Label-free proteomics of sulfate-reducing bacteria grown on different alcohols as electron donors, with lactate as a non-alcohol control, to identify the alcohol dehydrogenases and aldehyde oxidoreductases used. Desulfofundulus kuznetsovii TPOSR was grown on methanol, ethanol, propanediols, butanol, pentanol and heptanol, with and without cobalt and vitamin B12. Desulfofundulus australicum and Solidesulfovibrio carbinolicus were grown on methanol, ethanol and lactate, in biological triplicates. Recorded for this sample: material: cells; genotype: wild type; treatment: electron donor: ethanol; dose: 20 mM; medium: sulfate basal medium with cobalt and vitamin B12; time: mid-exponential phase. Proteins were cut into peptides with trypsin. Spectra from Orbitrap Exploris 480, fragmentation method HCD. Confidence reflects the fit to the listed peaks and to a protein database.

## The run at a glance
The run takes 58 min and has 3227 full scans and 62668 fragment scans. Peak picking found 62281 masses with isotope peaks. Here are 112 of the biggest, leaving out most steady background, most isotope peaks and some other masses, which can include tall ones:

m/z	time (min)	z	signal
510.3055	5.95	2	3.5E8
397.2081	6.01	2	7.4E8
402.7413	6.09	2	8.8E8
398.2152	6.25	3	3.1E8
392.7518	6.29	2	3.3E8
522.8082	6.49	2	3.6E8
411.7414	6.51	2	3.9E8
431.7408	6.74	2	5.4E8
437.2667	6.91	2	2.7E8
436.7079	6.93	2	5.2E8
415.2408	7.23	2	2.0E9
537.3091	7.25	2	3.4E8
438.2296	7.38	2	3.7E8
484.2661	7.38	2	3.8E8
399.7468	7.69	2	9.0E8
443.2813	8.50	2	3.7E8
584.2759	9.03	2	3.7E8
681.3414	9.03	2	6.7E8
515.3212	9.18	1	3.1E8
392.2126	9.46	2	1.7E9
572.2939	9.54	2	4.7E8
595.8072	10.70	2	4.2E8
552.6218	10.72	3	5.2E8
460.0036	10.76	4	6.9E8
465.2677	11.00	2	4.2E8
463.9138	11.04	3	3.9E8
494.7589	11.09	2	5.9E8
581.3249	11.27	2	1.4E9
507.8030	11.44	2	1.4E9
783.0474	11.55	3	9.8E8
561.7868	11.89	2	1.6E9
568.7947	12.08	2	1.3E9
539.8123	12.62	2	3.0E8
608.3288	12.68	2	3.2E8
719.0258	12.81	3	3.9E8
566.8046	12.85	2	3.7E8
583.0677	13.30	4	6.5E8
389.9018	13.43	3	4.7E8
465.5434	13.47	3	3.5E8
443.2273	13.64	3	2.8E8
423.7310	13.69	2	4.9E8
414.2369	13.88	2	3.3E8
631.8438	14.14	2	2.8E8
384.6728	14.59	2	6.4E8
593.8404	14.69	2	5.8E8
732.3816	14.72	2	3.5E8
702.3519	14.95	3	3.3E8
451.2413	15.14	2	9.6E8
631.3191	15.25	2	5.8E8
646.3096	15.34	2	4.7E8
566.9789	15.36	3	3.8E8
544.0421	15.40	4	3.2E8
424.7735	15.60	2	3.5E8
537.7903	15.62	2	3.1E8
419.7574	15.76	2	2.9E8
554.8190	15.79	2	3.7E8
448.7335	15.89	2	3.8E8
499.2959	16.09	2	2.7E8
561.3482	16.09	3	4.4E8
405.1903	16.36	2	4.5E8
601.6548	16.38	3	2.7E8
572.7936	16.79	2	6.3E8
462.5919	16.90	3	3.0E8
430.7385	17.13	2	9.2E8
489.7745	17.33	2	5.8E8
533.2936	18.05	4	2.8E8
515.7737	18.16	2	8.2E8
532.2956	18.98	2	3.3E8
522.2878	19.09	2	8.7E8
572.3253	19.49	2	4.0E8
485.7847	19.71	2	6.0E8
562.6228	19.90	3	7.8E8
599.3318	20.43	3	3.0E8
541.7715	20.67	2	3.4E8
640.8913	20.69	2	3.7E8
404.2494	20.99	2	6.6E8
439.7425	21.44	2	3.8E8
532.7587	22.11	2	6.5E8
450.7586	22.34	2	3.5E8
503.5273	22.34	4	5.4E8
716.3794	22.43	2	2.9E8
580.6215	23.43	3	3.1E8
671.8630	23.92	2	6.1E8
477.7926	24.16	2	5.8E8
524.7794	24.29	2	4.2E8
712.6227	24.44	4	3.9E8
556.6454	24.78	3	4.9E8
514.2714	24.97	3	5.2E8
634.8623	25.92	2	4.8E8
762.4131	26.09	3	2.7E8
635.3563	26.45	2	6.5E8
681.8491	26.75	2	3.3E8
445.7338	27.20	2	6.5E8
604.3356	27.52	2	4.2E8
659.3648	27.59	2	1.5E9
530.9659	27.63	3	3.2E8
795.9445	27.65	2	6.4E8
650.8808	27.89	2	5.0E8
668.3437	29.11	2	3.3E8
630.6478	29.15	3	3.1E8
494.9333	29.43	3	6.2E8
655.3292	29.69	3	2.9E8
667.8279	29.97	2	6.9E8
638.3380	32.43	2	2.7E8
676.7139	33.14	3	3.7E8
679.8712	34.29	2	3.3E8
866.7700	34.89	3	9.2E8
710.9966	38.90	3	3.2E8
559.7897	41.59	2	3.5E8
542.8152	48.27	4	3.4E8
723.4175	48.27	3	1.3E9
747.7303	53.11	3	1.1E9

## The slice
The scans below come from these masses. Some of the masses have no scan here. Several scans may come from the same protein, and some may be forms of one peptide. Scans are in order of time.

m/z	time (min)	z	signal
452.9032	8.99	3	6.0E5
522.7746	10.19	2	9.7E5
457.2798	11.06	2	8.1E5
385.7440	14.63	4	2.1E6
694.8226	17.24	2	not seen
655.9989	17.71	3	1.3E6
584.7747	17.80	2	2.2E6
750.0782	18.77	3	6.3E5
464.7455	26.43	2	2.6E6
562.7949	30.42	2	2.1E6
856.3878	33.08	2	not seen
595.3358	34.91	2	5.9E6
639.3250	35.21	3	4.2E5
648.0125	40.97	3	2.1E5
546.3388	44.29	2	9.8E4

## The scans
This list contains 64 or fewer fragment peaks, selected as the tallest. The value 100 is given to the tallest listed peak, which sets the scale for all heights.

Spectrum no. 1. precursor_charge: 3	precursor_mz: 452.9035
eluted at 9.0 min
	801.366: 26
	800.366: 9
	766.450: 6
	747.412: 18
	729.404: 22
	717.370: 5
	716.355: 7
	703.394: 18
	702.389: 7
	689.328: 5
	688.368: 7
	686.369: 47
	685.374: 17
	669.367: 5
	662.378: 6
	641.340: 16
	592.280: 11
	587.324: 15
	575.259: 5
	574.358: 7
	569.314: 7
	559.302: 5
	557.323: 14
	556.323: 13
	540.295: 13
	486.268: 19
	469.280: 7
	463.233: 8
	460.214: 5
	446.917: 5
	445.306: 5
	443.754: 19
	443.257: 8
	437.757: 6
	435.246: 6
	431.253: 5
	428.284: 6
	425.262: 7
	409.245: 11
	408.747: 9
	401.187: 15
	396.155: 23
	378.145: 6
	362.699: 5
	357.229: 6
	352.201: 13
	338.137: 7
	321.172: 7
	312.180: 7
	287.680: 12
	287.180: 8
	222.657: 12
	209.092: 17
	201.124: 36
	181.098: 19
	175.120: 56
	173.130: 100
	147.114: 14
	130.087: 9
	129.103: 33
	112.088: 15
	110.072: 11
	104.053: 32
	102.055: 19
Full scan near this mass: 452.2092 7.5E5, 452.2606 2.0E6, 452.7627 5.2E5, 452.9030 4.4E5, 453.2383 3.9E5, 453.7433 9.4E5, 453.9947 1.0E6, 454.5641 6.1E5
Fragment ions:
175.120 y1 +R
312.180 y2 +H
425.262 y3 +I
540.295 y4 +D
641.340 y5 +T
321.172 y5 2+
357.229 b3 +RSL
486.268 b4 +E
587.324 b5 +T
716.355 b6 +E
592.280 y10-NH3 2+
569.314 b5-H2O
800.366 b7-NH3
688.368 a6
102.055 imm(E)
110.072 imm(H)
112.088 imm(R-NH3)
First choice: RSLETETDIHR
Match confidence: 99%
Competing matches: none found

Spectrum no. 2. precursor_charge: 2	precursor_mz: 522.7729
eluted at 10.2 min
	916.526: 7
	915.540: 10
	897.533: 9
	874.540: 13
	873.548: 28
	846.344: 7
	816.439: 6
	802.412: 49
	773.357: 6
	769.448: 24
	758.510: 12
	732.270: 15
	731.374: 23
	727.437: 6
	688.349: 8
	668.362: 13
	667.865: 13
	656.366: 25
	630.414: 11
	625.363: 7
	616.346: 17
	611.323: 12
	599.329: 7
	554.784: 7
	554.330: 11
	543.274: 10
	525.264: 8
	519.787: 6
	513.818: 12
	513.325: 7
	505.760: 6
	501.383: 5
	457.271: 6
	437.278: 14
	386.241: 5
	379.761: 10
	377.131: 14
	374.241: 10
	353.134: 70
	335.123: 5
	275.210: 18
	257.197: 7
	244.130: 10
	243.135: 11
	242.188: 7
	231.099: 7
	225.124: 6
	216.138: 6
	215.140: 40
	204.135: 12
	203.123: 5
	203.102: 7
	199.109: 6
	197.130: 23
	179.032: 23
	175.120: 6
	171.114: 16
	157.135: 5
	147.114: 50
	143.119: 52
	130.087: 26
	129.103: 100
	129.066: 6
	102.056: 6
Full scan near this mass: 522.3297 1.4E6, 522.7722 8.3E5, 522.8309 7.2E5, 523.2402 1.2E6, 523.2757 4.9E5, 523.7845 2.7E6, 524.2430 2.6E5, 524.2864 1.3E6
Fragment ions:
147.114 y1 +K
204.135 y2 +G
374.241 y4 +GL
616.346 y6 +NQ
731.374 y7 +D
802.412 y8 +A
243.135 b2 +EI
129.103 y1-H2O
130.087 y1-NH3
225.124 b2-H2O
102.056 a1
215.140 a2
First choice: EIADNQGLGK
Match confidence: 99%
Competing matches: none found

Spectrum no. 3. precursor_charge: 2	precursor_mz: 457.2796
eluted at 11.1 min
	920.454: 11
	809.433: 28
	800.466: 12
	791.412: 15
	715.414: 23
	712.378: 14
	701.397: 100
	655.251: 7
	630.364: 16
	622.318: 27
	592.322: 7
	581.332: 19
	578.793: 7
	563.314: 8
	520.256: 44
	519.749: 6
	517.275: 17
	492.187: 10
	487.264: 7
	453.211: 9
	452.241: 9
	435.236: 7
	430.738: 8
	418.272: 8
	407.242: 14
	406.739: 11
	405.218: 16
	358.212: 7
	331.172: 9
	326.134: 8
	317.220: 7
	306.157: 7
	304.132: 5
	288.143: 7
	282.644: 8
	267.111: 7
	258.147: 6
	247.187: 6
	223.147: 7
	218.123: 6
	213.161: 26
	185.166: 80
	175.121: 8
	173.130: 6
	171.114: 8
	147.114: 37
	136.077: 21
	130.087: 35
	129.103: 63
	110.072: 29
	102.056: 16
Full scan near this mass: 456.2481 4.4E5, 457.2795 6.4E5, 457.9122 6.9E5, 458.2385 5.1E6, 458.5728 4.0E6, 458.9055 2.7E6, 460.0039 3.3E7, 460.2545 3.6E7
Fragment ions:
147.114 y1 +K
517.275 y4 +NQQ
630.364 y5 +L
701.397 y6 +A
800.466 y7 +V
213.161 b2 +LV
129.103 y1-H2O
130.087 y1-NH3
258.147 y2-NH3
185.166 a2
First choice: LVALNQQK
Match confidence: 99%
Competing matches: none found

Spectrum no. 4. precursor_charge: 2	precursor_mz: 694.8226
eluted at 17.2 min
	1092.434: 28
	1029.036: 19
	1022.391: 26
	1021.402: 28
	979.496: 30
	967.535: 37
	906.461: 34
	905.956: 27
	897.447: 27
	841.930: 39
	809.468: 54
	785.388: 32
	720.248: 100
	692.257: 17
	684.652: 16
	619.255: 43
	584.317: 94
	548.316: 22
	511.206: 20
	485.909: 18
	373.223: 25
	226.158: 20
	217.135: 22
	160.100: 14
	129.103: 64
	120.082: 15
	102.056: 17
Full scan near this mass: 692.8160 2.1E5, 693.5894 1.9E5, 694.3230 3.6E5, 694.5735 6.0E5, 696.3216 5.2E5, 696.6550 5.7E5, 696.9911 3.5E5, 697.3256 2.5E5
Fragment ions: no ion series assigned
First choice: unknown

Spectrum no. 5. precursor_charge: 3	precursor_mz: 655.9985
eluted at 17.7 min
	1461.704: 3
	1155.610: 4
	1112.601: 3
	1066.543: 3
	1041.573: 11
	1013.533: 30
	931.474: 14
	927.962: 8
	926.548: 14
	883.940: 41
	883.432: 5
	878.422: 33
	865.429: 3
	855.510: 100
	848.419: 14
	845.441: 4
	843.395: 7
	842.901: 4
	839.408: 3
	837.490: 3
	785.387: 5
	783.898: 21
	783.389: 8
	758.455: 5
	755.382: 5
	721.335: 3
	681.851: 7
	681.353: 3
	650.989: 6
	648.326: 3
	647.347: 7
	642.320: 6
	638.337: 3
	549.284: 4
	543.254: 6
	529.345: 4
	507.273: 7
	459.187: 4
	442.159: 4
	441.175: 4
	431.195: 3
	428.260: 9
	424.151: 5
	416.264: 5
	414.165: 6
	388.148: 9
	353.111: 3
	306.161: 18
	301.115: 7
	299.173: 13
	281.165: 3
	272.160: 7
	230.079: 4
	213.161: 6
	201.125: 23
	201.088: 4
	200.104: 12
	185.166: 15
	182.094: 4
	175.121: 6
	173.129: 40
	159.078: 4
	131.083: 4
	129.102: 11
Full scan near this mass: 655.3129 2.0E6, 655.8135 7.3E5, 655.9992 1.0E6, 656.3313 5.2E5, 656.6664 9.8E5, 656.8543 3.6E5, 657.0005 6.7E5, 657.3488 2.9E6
Fragment ions:
175.121 y1 +R
306.161 y2 +M
549.284 y4 +KD
721.335 y6 +GD
931.474 y8 +PI
681.353 y13 2+
783.389 y15 2+ +GF
883.432 y17 2+ +AE
201.125 b2 +SL
272.160 b3 +A
1041.573 y9-H2O
1112.601 y10-H2O
839.408 y16-NH3 2+
173.129 a2
First choice: SLAEGFSSGAKPIGDKDMR
Match confidence: 99%
Competing matches: none found

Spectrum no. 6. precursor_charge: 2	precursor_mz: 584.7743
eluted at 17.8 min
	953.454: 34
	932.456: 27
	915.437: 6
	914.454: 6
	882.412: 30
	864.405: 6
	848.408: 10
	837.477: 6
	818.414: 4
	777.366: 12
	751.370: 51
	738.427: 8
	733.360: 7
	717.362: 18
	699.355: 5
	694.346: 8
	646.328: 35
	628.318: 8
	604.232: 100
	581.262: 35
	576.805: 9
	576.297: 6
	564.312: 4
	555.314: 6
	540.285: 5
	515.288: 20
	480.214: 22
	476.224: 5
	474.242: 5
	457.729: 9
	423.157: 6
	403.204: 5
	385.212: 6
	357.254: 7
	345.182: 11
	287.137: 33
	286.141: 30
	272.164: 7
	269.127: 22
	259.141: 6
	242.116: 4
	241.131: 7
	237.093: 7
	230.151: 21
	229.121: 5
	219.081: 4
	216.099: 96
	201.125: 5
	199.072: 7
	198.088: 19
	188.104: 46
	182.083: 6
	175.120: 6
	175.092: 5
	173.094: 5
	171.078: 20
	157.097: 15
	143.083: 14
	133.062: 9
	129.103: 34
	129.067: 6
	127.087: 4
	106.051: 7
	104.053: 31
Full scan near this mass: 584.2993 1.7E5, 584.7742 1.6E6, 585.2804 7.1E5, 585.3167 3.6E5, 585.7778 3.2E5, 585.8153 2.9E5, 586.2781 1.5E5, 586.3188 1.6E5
Fragment ions:
106.051 y1 +S
237.093 y2 +M
480.214 y4 +KD
581.262 y5 +T
694.346 y6 +L
751.370 y7 +G
882.412 y8 +M
953.454 y9 +A
216.099 b2 +NT
287.137 b3 +A
932.456 b9
219.081 y2-H2O
733.360 y7-H2O
864.405 y8-H2O
198.088 b2-H2O
199.072 b2-NH3
269.127 b3-H2O
914.454 b9-H2O
915.437 b9-NH3
457.729 b9-H2O 2+
188.104 a2
259.141 a3
173.094 int(TA)
230.151 int(TK)
272.164 int(GLT)
403.204 int(MGLT)
104.053 imm(M)
First choice: NTAMGLTKDMS
Match confidence: 99%
Competing matches: none found

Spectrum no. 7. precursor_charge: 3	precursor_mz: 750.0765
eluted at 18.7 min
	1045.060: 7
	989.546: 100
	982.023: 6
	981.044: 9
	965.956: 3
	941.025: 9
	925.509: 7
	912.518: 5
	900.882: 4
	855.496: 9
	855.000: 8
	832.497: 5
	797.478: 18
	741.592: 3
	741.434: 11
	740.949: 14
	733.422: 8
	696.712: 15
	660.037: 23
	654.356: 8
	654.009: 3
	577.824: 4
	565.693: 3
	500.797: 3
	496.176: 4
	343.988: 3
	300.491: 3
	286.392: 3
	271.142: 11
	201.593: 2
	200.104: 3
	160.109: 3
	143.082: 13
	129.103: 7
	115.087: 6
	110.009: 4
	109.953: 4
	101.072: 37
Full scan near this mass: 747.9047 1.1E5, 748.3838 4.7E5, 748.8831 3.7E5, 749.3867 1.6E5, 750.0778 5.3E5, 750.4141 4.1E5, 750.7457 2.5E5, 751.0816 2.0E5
Fragment ions:
733.422 y6
832.497 y7 +V
500.797 y9 2+ +PA
740.949 y13 2+
797.478 y14 2+ +L
855.000 y15 2+ +D
912.518 y16 2+ +D
941.025 y17 2+ +G
989.546 y18 2+ +P
660.037 y18 3+
143.082 b2 +AA
271.142 b3 +Q
129.103 y1-H2O
981.044 y18-NH3 2+
1045.060 y19-NH3 2+
115.087 a2
200.104 int(AQ)
101.072 imm(Q)
855.496 y15 2+ iso1
First choice: AAQPGDDLPVRQPAVSITERK
Match confidence: 90%
Competing matches: none found

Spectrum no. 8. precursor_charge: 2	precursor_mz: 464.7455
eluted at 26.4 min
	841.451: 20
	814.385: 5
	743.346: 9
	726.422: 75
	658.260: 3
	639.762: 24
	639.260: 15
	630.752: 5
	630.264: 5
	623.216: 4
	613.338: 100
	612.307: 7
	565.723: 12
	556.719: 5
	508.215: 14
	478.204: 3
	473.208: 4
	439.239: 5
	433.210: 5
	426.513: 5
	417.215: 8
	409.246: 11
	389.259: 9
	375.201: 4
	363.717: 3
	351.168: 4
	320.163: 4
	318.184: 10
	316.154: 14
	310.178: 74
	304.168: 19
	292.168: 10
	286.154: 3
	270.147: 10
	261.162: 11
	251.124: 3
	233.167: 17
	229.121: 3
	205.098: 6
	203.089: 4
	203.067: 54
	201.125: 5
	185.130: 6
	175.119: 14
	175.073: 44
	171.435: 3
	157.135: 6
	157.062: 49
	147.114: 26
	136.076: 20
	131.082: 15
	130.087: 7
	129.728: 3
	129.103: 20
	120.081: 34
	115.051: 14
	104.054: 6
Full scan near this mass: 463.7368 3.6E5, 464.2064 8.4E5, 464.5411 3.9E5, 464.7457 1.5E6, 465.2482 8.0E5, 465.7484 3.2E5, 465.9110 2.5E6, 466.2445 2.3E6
Fragment ions:
147.114 y1 +K
310.178 y2 +Y
409.246 y3 +V
613.338 y5 +FG
726.422 y6 +L
363.717 y6 2+
841.451 y7 +D
203.067 b2 +SD
316.154 b3 +L
129.103 y1-H2O
130.087 y1-NH3
292.168 y2-H2O
175.073 a2
201.125 int(DL-CO)
205.098 int(FG)
229.121 int(DL)
233.167 int(LF-CO)
261.162 int(LF)
304.168 int(FGV)
318.184 int(LFG)
320.163 int(GVY)
433.210 int(DLFG)
120.081 imm(F)
136.076 imm(Y)
First choice: SDLFGVYK
Match confidence: 99%
Competing matches: none found

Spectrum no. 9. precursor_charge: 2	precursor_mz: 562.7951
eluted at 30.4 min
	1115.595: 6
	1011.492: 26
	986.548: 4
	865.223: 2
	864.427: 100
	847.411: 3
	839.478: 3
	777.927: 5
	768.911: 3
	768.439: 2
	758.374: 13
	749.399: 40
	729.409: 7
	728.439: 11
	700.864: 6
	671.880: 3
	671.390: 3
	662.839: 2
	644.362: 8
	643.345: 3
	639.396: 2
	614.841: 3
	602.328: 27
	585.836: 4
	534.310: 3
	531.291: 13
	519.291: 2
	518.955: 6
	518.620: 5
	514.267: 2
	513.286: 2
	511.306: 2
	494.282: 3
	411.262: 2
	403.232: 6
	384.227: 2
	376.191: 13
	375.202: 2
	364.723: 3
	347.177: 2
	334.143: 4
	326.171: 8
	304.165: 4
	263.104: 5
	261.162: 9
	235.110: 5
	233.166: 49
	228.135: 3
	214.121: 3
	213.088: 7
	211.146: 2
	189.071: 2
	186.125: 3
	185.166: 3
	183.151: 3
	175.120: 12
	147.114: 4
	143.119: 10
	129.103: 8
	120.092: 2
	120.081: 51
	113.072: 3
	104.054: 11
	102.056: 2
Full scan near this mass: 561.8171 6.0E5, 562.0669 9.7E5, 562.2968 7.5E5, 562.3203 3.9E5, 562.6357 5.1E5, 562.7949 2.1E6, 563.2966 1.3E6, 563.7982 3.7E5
Fragment ions:
175.120 y1 +R
304.165 y2 +E
403.232 y3 +V
531.291 y4 +Q
602.328 y5 +A
749.399 y6 +F
375.202 y6 2+
864.427 y7 +D
1011.492 y8 +F
261.162 b2 +LF
376.191 b3 +D
513.286 y4-H2O
514.267 y4-NH3
233.166 a2
228.135 int(QV)
235.110 int(FD-CO)
263.104 int(FD)
334.143 int(DFA)
102.056 imm(E)
120.081 imm(F)
First choice: LFDFAQVER
Match confidence: 99%
Competing matches: none found
Likely interfering peptide: MPDLIEFAEKHNLK [z=3] - y1 147.114, y4 511.306, y5 639.396, y6 768.439, y7 839.478, y8 986.548, y9 1115.595

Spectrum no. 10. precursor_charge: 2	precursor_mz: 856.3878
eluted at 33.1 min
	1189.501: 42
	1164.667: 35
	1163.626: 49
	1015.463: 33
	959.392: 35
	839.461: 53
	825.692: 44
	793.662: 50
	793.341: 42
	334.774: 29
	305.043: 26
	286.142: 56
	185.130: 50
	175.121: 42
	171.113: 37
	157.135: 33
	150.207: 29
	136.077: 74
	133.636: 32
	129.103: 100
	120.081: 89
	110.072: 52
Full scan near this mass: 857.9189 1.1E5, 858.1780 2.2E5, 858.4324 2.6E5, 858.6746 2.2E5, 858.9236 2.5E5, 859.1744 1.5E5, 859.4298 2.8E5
Fragment ions: no ion series assigned
First choice: no confident match

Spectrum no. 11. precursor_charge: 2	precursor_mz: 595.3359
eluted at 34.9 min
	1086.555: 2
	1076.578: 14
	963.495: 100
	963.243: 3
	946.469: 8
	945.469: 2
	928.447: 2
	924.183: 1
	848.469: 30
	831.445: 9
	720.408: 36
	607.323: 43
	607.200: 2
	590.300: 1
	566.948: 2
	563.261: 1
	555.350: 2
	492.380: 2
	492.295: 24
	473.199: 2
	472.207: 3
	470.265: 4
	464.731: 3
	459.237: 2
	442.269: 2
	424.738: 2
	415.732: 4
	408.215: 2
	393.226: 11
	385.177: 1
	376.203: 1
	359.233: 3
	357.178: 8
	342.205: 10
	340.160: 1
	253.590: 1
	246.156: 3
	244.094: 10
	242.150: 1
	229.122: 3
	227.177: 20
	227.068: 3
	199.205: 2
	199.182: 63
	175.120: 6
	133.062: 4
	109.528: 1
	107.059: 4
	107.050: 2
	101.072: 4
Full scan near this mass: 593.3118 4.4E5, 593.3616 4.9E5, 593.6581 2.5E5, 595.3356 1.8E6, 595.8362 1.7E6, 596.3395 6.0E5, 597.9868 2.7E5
Fragment ions:
175.120 y1 +R
246.156 y2 +A
393.226 y3 +F
492.295 y4 +V
607.323 y5 +D
720.408 y6 +L
848.469 y7 +Q
424.738 y7 2+
963.495 y8 +D
1076.578 y9 +L
227.177 b2 +LL
342.205 b3 +D
470.265 b4 +Q
376.203 y3-NH3
590.300 y5-NH3
831.445 y7-NH3
415.732 y7-H2O 2+
946.469 y8-NH3
199.182 a2
442.269 a4
229.122 int(LD)
242.150 int(QL)
244.094 int(DQ)
357.178 int(LDQ)
472.207 int(DQLD)
101.072 imm(Q)
First choice: LLDQLDVFAR
Match confidence: 99%
Competing matches: none found

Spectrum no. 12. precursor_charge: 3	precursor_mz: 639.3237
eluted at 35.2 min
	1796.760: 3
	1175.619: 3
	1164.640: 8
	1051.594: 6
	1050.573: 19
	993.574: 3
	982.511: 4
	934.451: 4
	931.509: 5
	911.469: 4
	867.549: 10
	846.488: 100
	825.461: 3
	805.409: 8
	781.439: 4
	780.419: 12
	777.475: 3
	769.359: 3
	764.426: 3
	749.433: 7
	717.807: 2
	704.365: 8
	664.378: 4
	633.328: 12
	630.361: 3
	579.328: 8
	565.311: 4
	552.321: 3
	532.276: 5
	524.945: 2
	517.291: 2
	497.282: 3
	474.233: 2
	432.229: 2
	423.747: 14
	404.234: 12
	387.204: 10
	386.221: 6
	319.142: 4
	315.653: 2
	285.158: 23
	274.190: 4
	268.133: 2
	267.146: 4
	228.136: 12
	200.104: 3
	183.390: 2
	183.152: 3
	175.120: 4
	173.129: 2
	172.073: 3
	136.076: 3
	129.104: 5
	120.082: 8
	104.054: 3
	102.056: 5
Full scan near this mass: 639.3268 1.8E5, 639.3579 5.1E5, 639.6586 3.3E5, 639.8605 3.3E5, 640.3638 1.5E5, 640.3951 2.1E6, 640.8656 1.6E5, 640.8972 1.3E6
Fragment ions:
175.120 y1 +R
274.190 y2 +V
532.276 y4 +EE
633.328 y5 +T
704.365 y6 +A
805.409 y7 +T
934.451 y8 +E
552.321 b5
780.419 b7 +VE
911.469 b8 +M
982.511 b9 +A
173.129 a2
102.056 imm(E)
104.054 imm(M)
First choice: SLTHIVEMAETATEEVR
Match confidence: 99%
Competing matches: none found
Likely interfering peptide: INGFPGITGVFR [z=2] - b2 228.136, b3 285.158, b4 432.229, y5 579.328, y7 749.433, y8 846.488

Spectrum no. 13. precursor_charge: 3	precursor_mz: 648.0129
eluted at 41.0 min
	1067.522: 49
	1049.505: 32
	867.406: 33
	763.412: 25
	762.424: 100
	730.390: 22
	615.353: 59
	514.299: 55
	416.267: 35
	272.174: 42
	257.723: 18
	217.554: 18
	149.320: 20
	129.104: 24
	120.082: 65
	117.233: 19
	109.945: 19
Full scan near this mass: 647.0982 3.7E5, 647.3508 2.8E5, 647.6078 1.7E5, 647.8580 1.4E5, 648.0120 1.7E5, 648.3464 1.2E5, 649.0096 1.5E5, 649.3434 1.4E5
Fragment ions:
272.174 y2 +PR
514.299 y4 +IE
615.353 y5 +T
762.424 y6 +F
867.406 b7
1067.522 b9 +VT
1049.505 b9-H2O
120.082 imm(F)
First choice: FDDRVFSVTIFTIEPR
Match confidence: 90%
Competing matches: none found

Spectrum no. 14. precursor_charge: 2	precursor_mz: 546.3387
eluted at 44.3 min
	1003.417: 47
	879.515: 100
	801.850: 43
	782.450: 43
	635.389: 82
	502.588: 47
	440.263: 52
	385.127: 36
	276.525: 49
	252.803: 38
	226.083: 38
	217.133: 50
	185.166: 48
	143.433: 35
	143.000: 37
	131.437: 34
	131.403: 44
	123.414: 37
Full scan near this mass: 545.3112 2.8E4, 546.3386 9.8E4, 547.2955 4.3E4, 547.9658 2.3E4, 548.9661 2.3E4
Fragment ions:
635.389 y5
782.450 y6 +F
879.515 y7 +P
440.263 y7 2+
185.166 a2
First choice: IVPFISLFR
Match confidence: 90%
Competing matches: none found

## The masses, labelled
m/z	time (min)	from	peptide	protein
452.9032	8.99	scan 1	RSLETETDIHR	[Fe-S]-binding protein (A0A4P6HPV4)
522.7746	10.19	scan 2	EIADNQGLGK	NADH-quinone oxidoreductase subunit M (A0A4P6HRW6)
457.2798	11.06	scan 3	LVALNQQK	N-acetyltransferase domain-containing protein (A0A4V0YR56)
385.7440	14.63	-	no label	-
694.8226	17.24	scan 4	no label	-
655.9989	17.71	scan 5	SLAEGFSSGAKPIGDKDMR	[Fe-S]-binding protein (A0A4P6HPV4)
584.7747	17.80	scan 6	NTAMGLTKDMS	NADH-quinone oxidoreductase subunit M (A0A4P6HRW6)
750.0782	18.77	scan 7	AAQPGDDLPVRQPAVSITERK	[Fe-S]-binding protein (A0A4P6HPV4)
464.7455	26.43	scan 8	SDLFGVYK	[Fe-S]-binding protein (A0A4P6HPV4)
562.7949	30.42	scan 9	LFDFAQVER	N-acetyltransferase domain-containing protein (A0A4V0YR56)
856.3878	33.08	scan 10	no label	-
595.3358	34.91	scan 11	LLDQLDVFAR	[Fe-S]-binding protein (A0A4P6HPV4)
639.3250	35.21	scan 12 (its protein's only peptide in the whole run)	SLTHIVEMAETATEEVR	Methyl-accepting chemotaxis protein (A0A4P6HLR0) (rests on one peptide)
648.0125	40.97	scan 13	FDDRVFSVTIFTIEPR	[Fe-S]-binding protein (A0A4P6HPV4)
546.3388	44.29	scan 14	IVPFISLFR	[Fe-S]-binding protein (A0A4P6HPV4)

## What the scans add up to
- Scans 1, 5, 7, 8, 11, 13 and 14: 7 peptides of [Fe-S]-binding protein (C3Y92_18630, A0A4P6HPV4, Solidesulfovibrio carbinolicus). These scans cover residues 62-69, 314-344, 467-486, 491-506 and 561-579 of its 583 residues.
- Scans 2 and 6: 2 peptides of NADH-quinone oxidoreductase subunit M (C3Y92_12755, A0A4P6HRW6, Solidesulfovibrio carbinolicus). These scans cover residues 357-366 and 489-499 of its 524 residues.
- Scans 3 and 9: 2 peptides of N-acetyltransferase domain-containing protein (C3Y92_15895, A0A4V0YR56, Solidesulfovibrio carbinolicus). These scans cover residues 140-147 and 317-325 of its 430 residues.